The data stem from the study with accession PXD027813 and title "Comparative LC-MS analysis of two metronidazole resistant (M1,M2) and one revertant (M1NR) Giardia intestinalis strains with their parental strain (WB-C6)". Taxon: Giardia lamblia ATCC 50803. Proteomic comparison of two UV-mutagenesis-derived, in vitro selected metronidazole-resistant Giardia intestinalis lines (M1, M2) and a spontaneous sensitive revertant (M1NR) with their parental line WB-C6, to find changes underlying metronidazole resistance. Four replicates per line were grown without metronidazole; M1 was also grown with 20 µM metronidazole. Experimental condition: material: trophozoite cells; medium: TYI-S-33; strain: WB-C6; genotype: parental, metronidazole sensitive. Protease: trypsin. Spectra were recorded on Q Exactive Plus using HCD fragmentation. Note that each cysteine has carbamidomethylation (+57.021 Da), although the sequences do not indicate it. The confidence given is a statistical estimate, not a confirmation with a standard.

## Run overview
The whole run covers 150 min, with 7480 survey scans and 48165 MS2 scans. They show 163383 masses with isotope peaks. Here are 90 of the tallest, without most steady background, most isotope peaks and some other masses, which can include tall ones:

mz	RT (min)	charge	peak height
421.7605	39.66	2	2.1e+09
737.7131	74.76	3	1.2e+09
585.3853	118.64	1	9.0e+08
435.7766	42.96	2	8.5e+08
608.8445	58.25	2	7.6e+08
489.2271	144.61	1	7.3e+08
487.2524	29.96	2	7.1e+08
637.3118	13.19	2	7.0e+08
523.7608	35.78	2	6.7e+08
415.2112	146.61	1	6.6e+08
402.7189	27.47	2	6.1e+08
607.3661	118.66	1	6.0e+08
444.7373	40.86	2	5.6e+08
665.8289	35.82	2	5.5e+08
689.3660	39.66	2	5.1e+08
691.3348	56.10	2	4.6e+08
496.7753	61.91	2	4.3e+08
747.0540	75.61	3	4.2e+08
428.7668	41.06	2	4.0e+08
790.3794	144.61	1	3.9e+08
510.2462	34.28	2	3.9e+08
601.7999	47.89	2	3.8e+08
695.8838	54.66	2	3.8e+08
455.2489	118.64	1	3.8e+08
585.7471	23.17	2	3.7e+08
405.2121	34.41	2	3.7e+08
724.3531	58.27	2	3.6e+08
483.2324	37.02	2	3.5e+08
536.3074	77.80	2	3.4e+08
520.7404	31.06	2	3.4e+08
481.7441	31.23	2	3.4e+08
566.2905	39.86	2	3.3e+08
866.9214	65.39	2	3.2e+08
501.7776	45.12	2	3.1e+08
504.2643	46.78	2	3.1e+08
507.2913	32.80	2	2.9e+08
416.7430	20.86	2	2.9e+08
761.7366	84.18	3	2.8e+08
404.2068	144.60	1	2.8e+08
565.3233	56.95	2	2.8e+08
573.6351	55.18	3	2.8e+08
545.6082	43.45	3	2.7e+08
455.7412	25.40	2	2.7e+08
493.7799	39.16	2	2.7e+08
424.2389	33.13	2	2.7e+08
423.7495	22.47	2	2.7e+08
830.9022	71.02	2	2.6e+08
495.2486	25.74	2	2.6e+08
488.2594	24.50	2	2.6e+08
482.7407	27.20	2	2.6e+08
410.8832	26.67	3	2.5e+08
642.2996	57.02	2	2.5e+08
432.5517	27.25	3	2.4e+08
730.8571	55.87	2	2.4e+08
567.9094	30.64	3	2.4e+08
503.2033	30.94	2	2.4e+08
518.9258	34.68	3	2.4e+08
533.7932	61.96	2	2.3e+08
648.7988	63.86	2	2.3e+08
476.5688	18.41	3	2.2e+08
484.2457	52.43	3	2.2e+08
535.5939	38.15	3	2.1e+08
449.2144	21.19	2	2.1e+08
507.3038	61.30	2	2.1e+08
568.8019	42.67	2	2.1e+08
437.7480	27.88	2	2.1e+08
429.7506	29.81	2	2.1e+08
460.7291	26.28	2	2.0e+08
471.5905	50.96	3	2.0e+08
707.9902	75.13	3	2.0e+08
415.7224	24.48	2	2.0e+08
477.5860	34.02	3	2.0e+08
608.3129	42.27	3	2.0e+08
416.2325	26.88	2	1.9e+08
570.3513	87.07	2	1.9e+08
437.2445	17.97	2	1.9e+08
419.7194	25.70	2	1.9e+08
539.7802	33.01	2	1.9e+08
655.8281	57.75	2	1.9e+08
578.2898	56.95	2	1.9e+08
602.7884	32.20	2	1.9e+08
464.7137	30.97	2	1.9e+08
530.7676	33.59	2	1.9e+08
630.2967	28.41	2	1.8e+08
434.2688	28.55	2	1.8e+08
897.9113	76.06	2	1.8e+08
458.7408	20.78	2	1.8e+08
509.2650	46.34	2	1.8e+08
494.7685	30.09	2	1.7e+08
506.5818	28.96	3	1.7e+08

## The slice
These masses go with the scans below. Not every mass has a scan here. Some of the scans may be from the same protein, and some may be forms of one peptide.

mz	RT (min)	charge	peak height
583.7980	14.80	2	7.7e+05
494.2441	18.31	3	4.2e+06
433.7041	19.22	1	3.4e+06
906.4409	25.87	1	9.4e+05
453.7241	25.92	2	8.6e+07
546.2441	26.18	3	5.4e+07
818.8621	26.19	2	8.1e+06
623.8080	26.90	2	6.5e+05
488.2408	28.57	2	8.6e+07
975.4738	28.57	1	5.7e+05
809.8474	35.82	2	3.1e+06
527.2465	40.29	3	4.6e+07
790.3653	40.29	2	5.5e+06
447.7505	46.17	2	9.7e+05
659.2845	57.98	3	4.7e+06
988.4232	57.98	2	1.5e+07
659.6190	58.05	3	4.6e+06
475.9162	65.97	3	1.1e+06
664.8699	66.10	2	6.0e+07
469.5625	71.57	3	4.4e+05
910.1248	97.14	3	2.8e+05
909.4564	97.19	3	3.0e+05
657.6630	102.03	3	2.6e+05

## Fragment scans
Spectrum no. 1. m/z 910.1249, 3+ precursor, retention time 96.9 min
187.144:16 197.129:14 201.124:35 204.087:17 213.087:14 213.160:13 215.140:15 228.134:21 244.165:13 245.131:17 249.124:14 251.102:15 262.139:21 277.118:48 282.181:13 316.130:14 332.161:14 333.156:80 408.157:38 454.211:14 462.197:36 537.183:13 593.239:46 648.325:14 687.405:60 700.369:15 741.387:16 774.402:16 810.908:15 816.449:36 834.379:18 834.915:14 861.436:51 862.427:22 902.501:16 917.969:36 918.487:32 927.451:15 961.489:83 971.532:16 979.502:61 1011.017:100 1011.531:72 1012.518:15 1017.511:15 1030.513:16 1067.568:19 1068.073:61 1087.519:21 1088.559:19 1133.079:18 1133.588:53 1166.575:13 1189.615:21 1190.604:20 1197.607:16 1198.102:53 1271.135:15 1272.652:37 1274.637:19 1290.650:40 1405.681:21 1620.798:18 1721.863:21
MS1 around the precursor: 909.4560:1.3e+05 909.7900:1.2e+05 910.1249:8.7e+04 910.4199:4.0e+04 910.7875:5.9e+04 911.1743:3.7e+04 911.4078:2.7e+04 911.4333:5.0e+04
Likeliest peptide: NAFEMIVSITTTQTTADKEGNIVDK with an M+2 precursor
Conf.: 99%
Also possible: none found
From: Bip (GL50803_0017121, A0A644F4P9)
Annotated peaks:
mz,ion
187.144,internal IT-CO
197.129,internal IT-H2O
201.124,internal SI
213.160,internal IV
215.140,internal IT
228.134,internal NI
245.131,internal MI
249.124,internal FE-CO
262.139,y2
277.118,internal FE
316.130,b3-NH3
333.156,b3
408.157,internal FEM
462.197,b4
593.239,b5
774.402,y7
810.908,y15++
861.436,y16++
902.501,y8
917.969,y17++
961.489,y18++
1011.017,y19++
1017.511,y9
1067.568,y20++
1068.073,y20++ 13C
1088.559,y10
1133.079,y21++
1133.588,y21++ 13C
1189.615,y11
1197.607,y22++
1198.102,y22++ 13C
1271.135,y23++
1272.652,y12-H2O
1290.650,y12
1620.798,y15
1721.863,y16

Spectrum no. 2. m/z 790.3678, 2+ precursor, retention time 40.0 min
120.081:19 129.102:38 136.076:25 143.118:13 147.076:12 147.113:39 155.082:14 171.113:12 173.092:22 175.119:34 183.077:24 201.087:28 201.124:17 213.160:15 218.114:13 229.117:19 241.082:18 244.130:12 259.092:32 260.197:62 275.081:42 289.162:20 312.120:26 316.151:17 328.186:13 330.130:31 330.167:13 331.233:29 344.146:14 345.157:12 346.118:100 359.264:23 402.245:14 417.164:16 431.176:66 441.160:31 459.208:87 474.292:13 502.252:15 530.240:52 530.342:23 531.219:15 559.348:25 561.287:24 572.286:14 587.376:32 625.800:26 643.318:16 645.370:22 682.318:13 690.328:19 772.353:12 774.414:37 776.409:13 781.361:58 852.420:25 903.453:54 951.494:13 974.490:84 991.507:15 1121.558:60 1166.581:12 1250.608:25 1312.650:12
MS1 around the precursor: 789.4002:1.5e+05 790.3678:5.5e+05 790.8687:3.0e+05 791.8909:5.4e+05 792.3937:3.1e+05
Likeliest peptide: EAEEFAEEDKINR
Conf.: 99%
Also possible: none found
From: Bip (GL50803_0017121, A0A644F4P9)
Annotated peaks:
mz,ion
120.081,imm. F
173.092,a2
175.119,y1
183.077,b2-H2O
201.087,b2
289.162,y2
312.120,b3-H2O
330.130,b3
402.245,y3
441.160,b4-H2O
530.342,y4
561.287,y9++
625.800,y10++
645.370,y5
690.328,y11++
774.414,y6
781.361,precursor-H2O++
903.453,y7
974.490,y8
1121.558,y9
1250.608,y10

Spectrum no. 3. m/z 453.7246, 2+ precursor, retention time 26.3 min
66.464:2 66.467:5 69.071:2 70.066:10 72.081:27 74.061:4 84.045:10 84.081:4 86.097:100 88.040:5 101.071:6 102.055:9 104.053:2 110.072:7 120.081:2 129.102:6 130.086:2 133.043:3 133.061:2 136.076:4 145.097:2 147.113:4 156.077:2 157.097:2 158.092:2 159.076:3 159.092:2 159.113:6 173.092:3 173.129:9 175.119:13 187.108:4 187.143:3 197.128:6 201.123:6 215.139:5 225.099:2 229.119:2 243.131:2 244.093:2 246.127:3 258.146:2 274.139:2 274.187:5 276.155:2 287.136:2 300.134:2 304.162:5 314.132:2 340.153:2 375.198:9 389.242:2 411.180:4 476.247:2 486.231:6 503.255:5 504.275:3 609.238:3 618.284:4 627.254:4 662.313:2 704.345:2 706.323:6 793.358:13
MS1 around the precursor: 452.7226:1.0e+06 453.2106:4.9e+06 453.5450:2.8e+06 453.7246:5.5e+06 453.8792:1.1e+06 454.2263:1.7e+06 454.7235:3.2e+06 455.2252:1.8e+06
Likeliest peptide: ISSDDLEK
Conf.: 98%
Also possible: none found
From: Bip (GL50803_0017121, A0A644F4P9)
Annotated peaks:
mz,ion
84.045,imm. E-H2O
84.081,imm. K-NH3
86.097,imm. L/I
88.040,imm. D
102.055,imm. E
129.102,y1-H2O
130.086,y1-NH3
147.113,y1
173.129,a2
201.123,b2
258.146,y2-H2O
276.155,y2
389.242,y3
706.323,y6
793.358,y7

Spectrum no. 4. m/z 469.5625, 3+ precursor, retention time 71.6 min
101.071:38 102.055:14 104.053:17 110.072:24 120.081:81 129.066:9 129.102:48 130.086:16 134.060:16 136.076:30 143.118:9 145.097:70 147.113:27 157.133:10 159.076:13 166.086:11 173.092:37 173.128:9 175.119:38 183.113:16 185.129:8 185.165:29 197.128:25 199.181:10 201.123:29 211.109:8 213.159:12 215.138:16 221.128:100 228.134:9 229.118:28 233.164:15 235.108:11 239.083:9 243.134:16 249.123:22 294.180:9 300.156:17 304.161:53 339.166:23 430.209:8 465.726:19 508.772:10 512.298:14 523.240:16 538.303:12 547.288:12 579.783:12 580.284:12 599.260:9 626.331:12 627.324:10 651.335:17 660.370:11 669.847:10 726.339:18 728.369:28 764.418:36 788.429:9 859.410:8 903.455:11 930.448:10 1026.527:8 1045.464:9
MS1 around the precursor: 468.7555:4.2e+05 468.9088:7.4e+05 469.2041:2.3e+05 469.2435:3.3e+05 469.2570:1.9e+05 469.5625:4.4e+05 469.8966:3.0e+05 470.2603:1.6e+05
Likeliest peptide: TFLDAMTDHISR
Conf.: 99%
Also possible: none found
From: Coiled-coil protein (GL50803_0091374, A8BY03)
Annotated peaks:
mz,ion
104.053,imm. M
110.072,imm. H
120.081,imm. F
175.119,y1
221.128,a2
249.123,b2
300.156,internal LDA
430.209,y7++
465.726,y8++
512.298,y4
523.240,y9++
579.783,y10++
580.284,y10++ 13C
627.324,y5
728.369,y6
859.410,y7
930.448,y8

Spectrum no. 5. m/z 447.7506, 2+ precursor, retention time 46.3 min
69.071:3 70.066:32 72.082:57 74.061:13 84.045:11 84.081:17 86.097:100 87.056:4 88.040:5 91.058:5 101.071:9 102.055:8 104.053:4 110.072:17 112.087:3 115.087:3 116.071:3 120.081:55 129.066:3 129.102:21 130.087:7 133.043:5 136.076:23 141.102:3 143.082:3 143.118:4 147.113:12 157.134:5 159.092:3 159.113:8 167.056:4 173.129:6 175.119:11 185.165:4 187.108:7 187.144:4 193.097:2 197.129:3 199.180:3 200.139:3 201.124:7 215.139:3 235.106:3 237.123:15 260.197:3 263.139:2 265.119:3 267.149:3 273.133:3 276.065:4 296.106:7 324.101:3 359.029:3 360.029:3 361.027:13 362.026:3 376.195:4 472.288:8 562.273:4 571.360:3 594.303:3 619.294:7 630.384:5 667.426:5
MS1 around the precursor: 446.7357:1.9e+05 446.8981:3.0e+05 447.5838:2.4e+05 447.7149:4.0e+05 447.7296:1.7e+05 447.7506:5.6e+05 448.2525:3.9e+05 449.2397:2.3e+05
Likeliest peptide: TYEIQLK
Conf.: 80%
Also possible: none found
From: Coiled-coil protein (GL50803_0091374, A8BY03), if the peptide is right
Annotated peaks:
mz,ion
74.061,a1
84.045,imm. E-H2O
84.081,imm. K-NH3
86.097,imm. L/I
101.071,imm. Q
102.055,imm. E
129.102,y1-H2O
130.087,y1-NH3
136.076,imm. Y
147.113,y1
237.123,a2
260.197,y2
265.119,b2
630.384,y5

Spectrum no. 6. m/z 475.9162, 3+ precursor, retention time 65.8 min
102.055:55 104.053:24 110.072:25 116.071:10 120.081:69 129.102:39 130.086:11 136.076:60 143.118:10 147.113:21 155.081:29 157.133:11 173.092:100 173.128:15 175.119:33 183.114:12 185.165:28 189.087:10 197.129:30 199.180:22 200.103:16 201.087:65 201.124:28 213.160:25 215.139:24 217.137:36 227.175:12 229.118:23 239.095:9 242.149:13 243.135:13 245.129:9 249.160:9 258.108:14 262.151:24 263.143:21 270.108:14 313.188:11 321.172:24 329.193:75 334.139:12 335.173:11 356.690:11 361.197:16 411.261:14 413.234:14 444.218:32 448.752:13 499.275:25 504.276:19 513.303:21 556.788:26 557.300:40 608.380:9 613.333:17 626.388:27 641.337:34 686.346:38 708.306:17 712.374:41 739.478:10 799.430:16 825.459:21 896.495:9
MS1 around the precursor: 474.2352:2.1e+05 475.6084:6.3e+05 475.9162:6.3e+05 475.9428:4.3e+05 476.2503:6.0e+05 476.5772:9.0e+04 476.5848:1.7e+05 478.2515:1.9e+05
Likeliest peptide: AELDTALAHLESR
Conf.: 99%
Also possible: none found
From: Coiled-coil protein (GL50803_0091374, A8BY03)
Annotated peaks:
mz,ion
102.055,imm. E
110.072,imm. H
173.092,a2
175.119,y1
201.087,b2
262.151,y2
321.172,y5++
356.690,y6++
413.234,y7++
448.752,y8++
499.275,y9++
504.276,y4
556.788,y10++
613.333,y11++
641.337,y5
712.374,y6
825.459,y7
896.495,y8
Likely also present: KSPSLLLELDGPR/3 at m/z 475.61, with b3 313.188, y3 329.193, y4 444.218, b5 513.303, y5 557.300, b6 626.388, y6 686.346, y7 799.430

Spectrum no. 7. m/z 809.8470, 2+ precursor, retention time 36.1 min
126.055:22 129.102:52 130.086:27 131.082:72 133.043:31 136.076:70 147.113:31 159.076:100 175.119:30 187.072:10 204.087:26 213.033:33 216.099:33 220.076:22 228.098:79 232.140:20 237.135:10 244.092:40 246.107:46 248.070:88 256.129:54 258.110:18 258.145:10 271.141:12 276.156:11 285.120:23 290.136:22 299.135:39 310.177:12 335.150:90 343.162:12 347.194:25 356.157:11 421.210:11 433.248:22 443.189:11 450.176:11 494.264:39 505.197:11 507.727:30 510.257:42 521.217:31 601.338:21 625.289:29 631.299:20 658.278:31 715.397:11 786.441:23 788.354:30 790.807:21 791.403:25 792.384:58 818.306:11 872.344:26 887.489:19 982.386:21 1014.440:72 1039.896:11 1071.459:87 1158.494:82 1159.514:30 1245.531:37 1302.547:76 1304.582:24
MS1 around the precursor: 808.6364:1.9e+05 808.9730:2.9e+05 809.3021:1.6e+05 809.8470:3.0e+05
Likeliest peptide: SASAGSSGPEYDYAEK
Conf.: 99%
Also possible: none found
From: Bip (GL50803_0017121, A0A644F4P9)
Annotated peaks:
mz,ion
129.102,y1-H2O
130.086,y1-NH3
131.082,a2
136.076,imm. Y
147.113,y1
159.076,b2
216.099,internal SAG
228.098,b3-H2O
246.107,b3
258.145,y2-H2O
276.156,y2
299.135,b4-H2O
347.194,y3
356.157,b5-H2O
443.189,b6-H2O
505.197,internal PEYD
507.727,y8++
510.257,y4
625.289,y5
788.354,y6
1014.440,y8
1071.459,y9
1158.494,y10
1245.531,y11
1302.547,y12

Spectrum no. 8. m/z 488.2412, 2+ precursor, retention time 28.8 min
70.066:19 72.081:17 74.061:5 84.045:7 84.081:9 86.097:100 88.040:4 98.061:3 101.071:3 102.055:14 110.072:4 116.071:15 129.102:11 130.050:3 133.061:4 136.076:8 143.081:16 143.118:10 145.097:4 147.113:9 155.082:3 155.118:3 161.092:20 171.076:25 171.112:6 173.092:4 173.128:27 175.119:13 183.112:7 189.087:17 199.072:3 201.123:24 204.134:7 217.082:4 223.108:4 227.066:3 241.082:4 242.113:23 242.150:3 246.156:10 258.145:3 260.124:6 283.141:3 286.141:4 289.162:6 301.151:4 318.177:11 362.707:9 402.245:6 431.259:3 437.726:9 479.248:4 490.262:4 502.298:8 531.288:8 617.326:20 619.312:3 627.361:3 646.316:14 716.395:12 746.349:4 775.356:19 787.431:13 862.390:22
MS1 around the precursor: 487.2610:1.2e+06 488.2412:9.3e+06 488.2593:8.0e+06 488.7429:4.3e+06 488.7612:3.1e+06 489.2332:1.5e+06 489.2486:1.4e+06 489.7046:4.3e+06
Likeliest peptide: LSEDEINR
Conf.: 99%
Also possible: none found
From: Bip (GL50803_0017121, A0A644F4P9)
Annotated peaks:
mz,ion
84.045,imm. E-H2O
86.097,imm. L/I
88.040,imm. D
102.055,imm. E
173.128,a2
175.119,y1
183.112,b2-H2O
201.123,b2
289.162,y2
402.245,y3
531.288,y4
646.316,y5
775.356,y6
862.390,y7

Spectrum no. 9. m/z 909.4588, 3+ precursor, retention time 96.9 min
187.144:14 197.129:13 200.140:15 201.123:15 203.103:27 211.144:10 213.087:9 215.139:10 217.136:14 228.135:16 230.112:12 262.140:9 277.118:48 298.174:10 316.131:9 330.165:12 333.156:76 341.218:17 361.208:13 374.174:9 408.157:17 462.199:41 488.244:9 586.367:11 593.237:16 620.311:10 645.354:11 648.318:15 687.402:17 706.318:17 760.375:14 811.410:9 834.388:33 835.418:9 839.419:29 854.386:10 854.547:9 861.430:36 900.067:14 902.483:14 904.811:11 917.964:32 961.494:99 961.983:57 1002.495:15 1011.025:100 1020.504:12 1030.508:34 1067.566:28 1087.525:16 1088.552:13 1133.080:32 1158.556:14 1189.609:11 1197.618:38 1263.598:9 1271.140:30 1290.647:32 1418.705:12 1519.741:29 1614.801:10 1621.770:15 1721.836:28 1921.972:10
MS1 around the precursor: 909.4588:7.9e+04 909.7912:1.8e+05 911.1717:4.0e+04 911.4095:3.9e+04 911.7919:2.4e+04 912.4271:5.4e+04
Likeliest peptide: NAFEMIVSITTTQTTADKEGNIVDK
Conf.: 99%
Also possible: none found
From: Bip (GL50803_0017121, A0A644F4P9)
Annotated peaks:
mz,ion
187.144,internal IT-CO
197.129,internal IT-H2O
200.140,internal NI-CO
201.123,internal SI
203.103,internal TT
215.139,internal IT
228.135,internal NI
230.112,internal TQ
262.140,y2
277.118,internal FE
316.131,b3-NH3
333.156,b3
361.208,y3
374.174,internal EMI
408.157,internal FEM
462.199,b4
593.237,b5
645.354,y6
706.318,b6
760.375,y14++
861.430,y16++
902.483,y8
917.964,y17++
961.494,y18++
1002.495,y19-NH3++
1011.025,y19++
1067.566,y20++
1088.552,y10
1133.080,y21++
1189.609,y11
1197.618,y22++
1271.140,y23++
1290.647,y12
1418.705,y13
1519.741,y14
1621.770,b15-NH3
1721.836,y16
1921.972,y18

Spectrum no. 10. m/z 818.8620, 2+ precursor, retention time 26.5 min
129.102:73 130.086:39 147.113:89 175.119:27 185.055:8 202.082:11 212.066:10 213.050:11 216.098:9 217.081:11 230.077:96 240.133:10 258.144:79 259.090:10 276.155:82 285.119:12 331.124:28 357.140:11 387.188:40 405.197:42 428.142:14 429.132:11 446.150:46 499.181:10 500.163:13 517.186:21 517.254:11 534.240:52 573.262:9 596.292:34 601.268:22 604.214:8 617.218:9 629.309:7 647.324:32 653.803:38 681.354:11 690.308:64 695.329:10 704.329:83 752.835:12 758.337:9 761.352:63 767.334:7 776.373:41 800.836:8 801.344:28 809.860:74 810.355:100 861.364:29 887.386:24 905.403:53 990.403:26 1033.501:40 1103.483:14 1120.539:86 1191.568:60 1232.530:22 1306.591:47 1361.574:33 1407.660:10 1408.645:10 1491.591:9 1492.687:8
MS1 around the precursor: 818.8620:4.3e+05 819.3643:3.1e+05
Likeliest peptide: DNTDASKEEIEEEK
Conf.: 99%
Also possible: none found
From: Bip (GL50803_0017121, A0A644F4P9)
Annotated peaks:
mz,ion
129.102,y1-H2O
130.086,y1-NH3
147.113,y1
202.082,a2
212.066,b2-H2O
213.050,b2-NH3
216.098,internal NT
217.081,internal TD
230.077,b2
258.144,y2-H2O
259.090,internal EE
276.155,y2
331.124,b3
387.188,y3-H2O
405.197,y3
428.142,b4-H2O
429.132,b4-NH3
446.150,b4
499.181,b5-H2O
500.163,b5-NH3
517.186,b5
517.254,y8++
534.240,y4
596.292,y10++
604.214,b6
629.309,y5-H2O
647.324,y5
653.803,y11++
695.329,y12-H2O++
704.329,y12++
752.835,y13-NH3++
761.352,y13++
776.373,y6
809.860,precursor-H2O++
810.355,precursor-NH3++
861.364,b8
887.386,y7-H2O
905.403,y7
990.403,b9
1033.501,y8
1103.483,b10
1120.539,y9
1191.568,y10
1232.530,b11
1306.591,y11
1361.574,b12
1407.660,y12

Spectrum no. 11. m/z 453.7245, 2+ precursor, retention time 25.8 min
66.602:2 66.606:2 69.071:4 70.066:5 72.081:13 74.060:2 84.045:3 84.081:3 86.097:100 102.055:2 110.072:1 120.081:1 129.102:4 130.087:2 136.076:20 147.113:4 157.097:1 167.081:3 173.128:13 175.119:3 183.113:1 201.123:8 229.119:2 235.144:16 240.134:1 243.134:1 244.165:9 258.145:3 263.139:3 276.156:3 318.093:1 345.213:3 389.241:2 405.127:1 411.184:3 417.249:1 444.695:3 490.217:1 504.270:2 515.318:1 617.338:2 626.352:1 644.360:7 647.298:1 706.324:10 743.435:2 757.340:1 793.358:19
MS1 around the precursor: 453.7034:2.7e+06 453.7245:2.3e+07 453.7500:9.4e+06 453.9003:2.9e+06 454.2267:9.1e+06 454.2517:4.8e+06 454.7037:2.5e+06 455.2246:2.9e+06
Same precursor as scan 3. Shared peaks include that scan's b2, y1, y2, y3, y6 and y7.
Likeliest peptide: ISSDDLEK
Conf.: 99%
Also possible: none found
From: Bip (GL50803_0017121, A0A644F4P9)
Annotated peaks:
mz,ion
84.045,imm. E-H2O
84.081,imm. K-NH3
86.097,imm. L/I
102.055,imm. E
129.102,y1-H2O
130.087,y1-NH3
147.113,y1
173.128,a2
183.113,b2-H2O
201.123,b2
229.119,internal DL
243.134,internal LE
258.145,y2-H2O
276.156,y2
318.093,internal SDD
389.241,y3
405.127,internal SSDD
504.270,y4
706.324,y6
793.358,y7

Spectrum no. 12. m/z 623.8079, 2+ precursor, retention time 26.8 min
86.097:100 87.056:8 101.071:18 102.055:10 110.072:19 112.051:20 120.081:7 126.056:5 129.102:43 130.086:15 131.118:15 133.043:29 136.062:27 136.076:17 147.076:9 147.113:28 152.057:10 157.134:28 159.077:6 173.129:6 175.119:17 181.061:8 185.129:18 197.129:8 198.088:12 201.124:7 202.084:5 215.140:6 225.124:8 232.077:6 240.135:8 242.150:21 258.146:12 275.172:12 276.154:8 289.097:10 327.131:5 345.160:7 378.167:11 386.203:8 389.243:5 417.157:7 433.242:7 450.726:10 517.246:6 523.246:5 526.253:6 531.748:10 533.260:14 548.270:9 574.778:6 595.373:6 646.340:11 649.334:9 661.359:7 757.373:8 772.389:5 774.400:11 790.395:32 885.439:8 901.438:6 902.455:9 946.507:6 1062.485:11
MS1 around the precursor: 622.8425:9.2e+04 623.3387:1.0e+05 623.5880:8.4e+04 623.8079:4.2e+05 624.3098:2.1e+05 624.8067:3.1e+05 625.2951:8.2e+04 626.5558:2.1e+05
Likeliest peptide: LACQQIEEQK
Conf.: 99%
Also possible: none found
From: Coiled-coil protein (GL50803_0091374, A8BY03)
Annotated peaks:
mz,ion
86.097,imm. L/I
101.071,imm. Q
102.055,imm. E
129.102,y1-H2O
130.086,y1-NH3
133.043,imm. C(cam)
147.113,y1
157.134,a2
185.129,b2
258.146,y2-NH3
275.172,y2
345.160,b3
386.203,y3-H2O
417.157,internal CQQ
531.748,y8++
533.260,y4
646.340,y5
757.373,y6-NH3
774.400,y6
885.439,y7-NH3
902.455,y7
1062.485,y8

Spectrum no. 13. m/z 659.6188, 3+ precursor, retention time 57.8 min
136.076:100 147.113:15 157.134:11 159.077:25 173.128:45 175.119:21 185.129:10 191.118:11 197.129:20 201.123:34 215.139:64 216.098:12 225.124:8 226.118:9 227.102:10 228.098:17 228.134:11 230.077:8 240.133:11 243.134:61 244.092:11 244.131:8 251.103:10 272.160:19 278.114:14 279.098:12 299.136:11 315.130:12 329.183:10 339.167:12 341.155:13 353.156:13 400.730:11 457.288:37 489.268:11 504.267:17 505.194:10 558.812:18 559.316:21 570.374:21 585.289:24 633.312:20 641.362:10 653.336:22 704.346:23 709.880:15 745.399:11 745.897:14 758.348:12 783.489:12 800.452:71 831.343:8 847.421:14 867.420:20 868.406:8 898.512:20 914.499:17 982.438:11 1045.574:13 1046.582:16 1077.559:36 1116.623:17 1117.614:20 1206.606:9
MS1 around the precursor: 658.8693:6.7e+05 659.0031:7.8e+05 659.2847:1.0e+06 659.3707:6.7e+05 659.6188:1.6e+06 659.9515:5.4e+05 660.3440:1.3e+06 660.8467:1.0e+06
Likeliest peptide: SASAGSSGPEYDYAEKDEL with an M+1 precursor
Conf.: 90%
Also possible: none found
From: Bip (GL50803_0017121, A0A644F4P9)
Annotated peaks:
mz,ion
136.076,imm. Y
159.077,b2
216.098,internal SAG
228.098,b3-H2O
243.134,y2-H2O
299.136,b4-H2O
329.183,internal AEK
504.267,y4
505.194,internal PEYD
633.312,y5
704.346,y6
831.343,b10
867.420,y7
982.438,y8

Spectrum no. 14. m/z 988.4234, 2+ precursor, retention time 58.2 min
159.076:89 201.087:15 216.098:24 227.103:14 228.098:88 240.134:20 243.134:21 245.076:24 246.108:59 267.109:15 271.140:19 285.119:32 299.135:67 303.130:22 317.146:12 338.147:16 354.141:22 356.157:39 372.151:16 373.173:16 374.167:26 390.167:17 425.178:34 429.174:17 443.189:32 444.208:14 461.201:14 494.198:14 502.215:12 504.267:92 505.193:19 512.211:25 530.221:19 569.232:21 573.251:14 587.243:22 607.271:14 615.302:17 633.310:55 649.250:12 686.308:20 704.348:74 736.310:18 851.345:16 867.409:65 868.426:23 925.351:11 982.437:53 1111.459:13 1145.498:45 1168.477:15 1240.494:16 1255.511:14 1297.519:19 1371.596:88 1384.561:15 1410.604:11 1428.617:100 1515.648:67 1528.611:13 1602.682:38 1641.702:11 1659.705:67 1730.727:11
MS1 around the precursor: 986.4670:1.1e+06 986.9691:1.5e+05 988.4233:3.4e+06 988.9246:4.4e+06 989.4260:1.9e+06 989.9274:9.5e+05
Against scan 7, the neutral mass is about 357.15 Da heavier. The peaks in common include scan 7's b2 and b3. Shifted by that mass: scan 7's y1 to 504.267 (y4 here), y2 to 633.310 (y5 here), y3 to 704.348 (y6 here), y4 to 867.409 (y7 here), y5 to 982.437 (y8 here).
Likeliest peptide: SASAGSSGPEYDYAEKDEL
Conf.: 99%
Also possible: none found
From: Bip (GL50803_0017121, A0A644F4P9)
Annotated peaks:
mz,ion
159.076,b2
201.087,internal AE
216.098,internal SAG
227.103,internal PE
228.098,b3-H2O
243.134,y2-H2O
245.076,internal DE
246.108,b3
299.135,b4-H2O
303.130,internal SAGS
317.146,b4
356.157,b5-H2O
373.173,internal EKD
374.167,b5
390.167,internal PEY
443.189,b6-H2O
444.208,internal AEKD
461.201,b6
502.215,internal EKDE
504.267,y4
505.193,internal PEYD
530.221,b7-H2O
573.251,y9++
587.243,b8-H2O
615.302,y5-H2O
633.310,y5
686.308,y11++
704.348,y6
867.409,y7
982.437,y8
1145.498,y9
1371.596,y11
1410.604,y12-H2O
1428.617,y12
1515.648,y13
1602.682,y14
1641.702,y15-H2O
1659.705,y15
1730.727,y16

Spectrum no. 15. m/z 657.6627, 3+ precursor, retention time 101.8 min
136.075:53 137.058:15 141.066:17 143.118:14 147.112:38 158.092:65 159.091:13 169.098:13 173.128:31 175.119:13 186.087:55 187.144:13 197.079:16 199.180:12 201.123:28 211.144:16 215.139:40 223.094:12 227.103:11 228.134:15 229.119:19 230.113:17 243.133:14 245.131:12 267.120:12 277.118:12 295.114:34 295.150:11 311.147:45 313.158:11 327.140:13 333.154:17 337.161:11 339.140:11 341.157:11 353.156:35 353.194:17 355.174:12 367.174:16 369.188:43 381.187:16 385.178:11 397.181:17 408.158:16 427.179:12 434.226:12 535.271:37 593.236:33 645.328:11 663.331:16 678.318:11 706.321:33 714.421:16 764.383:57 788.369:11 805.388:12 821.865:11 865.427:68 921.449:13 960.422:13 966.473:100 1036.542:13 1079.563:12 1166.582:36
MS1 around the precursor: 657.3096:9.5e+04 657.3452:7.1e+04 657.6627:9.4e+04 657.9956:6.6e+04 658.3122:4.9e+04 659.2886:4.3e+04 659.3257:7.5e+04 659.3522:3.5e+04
Against scan 9, this peptide measures about 755.39 Da lighter. The peaks in common include scan 9's b3, b5 and b6. Moved by the same mass: that scan's y11 to 434.226 (y4 here), y12 to 535.271 (y5 here), y13 to 663.331 (y6 here), y18 to 1166.582 (y11 here).
Likeliest peptide: NAFEMIVSITTTQTTADK
Conf.: 99%
Also possible: none found
From: Bip (GL50803_0017121, A0A644F4P9)
Annotated peaks:
mz,ion
147.112,y1
158.092,a2
173.128,internal SI-CO
186.087,b2
187.144,internal IT-CO
201.123,internal SI
215.139,internal IT
230.113,internal TQ
245.131,internal MI
277.118,internal FE
333.154,b3
408.158,internal FEM
434.226,y4
535.271,y5
593.236,b5
645.328,y6-H2O
663.331,y6
706.321,b6
764.383,y7
788.369,b7-NH3
805.388,b7
865.427,y8
966.473,y9
1079.563,y10
1166.582,y11

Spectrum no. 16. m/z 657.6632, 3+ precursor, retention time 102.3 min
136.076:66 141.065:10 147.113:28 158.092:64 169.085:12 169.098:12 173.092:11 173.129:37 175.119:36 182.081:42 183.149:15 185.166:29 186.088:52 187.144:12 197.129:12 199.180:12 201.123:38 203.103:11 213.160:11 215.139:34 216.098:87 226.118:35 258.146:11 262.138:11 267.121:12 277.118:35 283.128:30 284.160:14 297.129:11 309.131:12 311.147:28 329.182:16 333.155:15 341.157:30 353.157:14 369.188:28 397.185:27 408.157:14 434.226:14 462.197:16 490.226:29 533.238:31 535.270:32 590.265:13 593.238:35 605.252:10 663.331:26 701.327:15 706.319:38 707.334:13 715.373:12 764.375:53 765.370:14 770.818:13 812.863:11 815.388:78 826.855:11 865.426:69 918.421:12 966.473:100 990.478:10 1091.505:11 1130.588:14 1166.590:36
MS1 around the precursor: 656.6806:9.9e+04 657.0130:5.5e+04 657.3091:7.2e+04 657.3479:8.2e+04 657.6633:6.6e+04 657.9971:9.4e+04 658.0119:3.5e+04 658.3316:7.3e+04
Same precursor as scan 15. Shared peaks include that scan's y1, y4, y5, y6, y7, y8, y9 and y11.
Likeliest peptide: NAFEMIVSITTTQTTADK
Conf.: 99%
Also possible: none found
From: Bip (GL50803_0017121, A0A644F4P9)
Annotated peaks:
mz,ion
147.113,y1
158.092,a2
186.088,b2
262.138,y2
333.155,b3
408.157,internal FEM
434.226,y4
462.197,b4
535.270,y5
593.238,b5
663.331,y6
706.319,b6
764.375,y7
865.426,y8
966.473,y9
1166.590,y11
Likely also present: TNIPLPQLFQPLDAEDR/3 at m/z 656.35, with y1 175.119, b2 216.098, b3 329.182, y4 490.226, y5 605.252, y7 815.388

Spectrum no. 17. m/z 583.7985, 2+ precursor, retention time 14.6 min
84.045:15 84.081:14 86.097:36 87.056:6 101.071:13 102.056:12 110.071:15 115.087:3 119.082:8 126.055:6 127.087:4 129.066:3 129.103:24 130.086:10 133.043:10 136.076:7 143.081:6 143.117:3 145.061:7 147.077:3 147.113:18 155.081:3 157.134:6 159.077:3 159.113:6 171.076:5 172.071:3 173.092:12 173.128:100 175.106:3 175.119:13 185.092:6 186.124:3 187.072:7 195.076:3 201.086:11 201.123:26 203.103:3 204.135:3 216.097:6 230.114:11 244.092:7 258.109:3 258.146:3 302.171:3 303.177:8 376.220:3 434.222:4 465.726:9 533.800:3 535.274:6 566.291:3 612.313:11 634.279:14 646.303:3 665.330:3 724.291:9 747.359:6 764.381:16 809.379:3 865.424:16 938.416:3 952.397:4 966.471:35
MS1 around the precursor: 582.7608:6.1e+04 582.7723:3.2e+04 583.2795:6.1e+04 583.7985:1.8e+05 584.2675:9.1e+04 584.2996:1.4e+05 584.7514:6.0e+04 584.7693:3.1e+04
Compared with scan 15, this peptide measures about 804.38 Da lighter. The peaks in common include that scan's y1, y4, y5, y7, y8 and y9.
Likeliest peptide: SITTTQTTADK
Conf.: 99%
Also possible: none found
From: Bip (GL50803_0017121, A0A644F4P9)
Annotated peaks:
mz,ion
84.045,imm. Q-NH3
84.081,imm. K-NH3
86.097,imm. L/I
101.071,imm. Q
129.103,y1-H2O
130.086,y1-NH3
147.113,y1
155.081,internal TA-H2O
159.077,internal AD-CO
173.092,internal TA
173.128,a2
175.106,internal TT-CO
185.092,internal TT-H2O
187.072,internal AD
201.123,b2
203.103,internal TT
230.114,internal TQ
302.171,b3
434.222,y4
535.274,y5
646.303,y6-NH3
747.359,y7-NH3
764.381,y7
865.424,y8
966.471,y9

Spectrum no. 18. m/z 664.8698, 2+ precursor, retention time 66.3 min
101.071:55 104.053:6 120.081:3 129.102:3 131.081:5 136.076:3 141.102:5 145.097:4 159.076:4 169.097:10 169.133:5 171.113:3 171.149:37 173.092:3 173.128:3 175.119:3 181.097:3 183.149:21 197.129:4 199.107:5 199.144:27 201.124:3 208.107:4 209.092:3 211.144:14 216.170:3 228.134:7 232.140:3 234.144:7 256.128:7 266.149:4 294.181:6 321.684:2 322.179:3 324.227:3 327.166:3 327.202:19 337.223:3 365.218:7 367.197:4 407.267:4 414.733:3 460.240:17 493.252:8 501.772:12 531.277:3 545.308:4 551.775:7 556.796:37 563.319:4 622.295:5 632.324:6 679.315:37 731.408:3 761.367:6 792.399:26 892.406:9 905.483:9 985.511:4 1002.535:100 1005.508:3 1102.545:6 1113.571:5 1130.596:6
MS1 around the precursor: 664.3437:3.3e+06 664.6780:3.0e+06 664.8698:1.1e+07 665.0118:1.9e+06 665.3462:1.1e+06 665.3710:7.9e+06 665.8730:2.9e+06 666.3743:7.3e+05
Likeliest peptide: VVQPILGENFGR
Conf.: 99%
Also possible: none found
From: Bip (GL50803_0017121, A0A644F4P9)
Annotated peaks:
mz,ion
101.071,imm. Q
120.081,imm. F
171.113,internal LG
171.149,a2
175.119,y1
183.149,internal PI-CO
199.144,b2
211.144,internal PI
228.134,internal VQ
232.140,y2
324.227,internal PIL
327.202,b3
493.252,y4
501.772,y9++
556.796,y10-H2O++
622.295,y5
679.315,y6
792.399,y7
905.483,y8
985.511,y9-NH3
1002.535,y9
1113.571,y10-NH3
1130.596,y10

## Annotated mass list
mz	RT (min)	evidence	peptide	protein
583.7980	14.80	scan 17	SITTTQTTADK	Bip (A0A644F4P9)
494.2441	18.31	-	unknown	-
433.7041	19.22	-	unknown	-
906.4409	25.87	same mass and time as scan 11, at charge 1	ISSDDLEK	Bip (A0A644F4P9)
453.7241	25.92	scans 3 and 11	ISSDDLEK	Bip (A0A644F4P9)
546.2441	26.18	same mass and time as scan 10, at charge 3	DNTDASKEEIEEEK	Bip (A0A644F4P9)
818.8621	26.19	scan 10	DNTDASKEEIEEEK	Bip (A0A644F4P9)
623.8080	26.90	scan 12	LACQQIEEQK	Coiled-coil protein (A8BY03)
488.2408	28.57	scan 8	LSEDEINR	Bip (A0A644F4P9)
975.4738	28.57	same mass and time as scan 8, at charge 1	LSEDEINR	Bip (A0A644F4P9)
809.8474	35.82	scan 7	SASAGSSGPEYDYAEK	Bip (A0A644F4P9)
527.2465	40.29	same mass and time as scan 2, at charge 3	EAEEFAEEDKINR	Bip (A0A644F4P9)
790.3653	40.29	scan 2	EAEEFAEEDKINR	Bip (A0A644F4P9)
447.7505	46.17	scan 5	TYEIQLK (uncertain)	Coiled-coil protein (A8BY03), if the peptide is right
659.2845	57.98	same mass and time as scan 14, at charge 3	SASAGSSGPEYDYAEKDEL	Bip (A0A644F4P9)
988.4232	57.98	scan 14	SASAGSSGPEYDYAEKDEL	Bip (A0A644F4P9)
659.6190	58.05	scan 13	SASAGSSGPEYDYAEKDEL with an M+1 precursor	Bip (A0A644F4P9)
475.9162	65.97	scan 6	AELDTALAHLESR	Coiled-coil protein (A8BY03)
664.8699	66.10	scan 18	VVQPILGENFGR	Bip (A0A644F4P9)
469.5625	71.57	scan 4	TFLDAMTDHISR	Coiled-coil protein (A8BY03)
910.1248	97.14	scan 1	NAFEMIVSITTTQTTADKEGNIVDK with an M+2 precursor	Bip (A0A644F4P9)
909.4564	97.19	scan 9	NAFEMIVSITTTQTTADKEGNIVDK	Bip (A0A644F4P9)
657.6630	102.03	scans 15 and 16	NAFEMIVSITTTQTTADK	Bip (A0A644F4P9)

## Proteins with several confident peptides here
- Scans 1, 2, 3, 7, 8, 9, 10, 11, 13, 14, 15, 16, 17 and 18: 10 peptides of Bip (GL50803_0017121, A0A644F4P9). These scans cover residues 537-544, 548-560, 567-599, 613-626 and 632-662 of its 662 residues.
- Scans 4, 6 and 12: 3 peptides of Coiled-coil protein (GL50803_0091374, A8BY03). These scans cover residues 122-131, 546-558 and 790-801 of its 867 residues. Scan 5 may belong here too.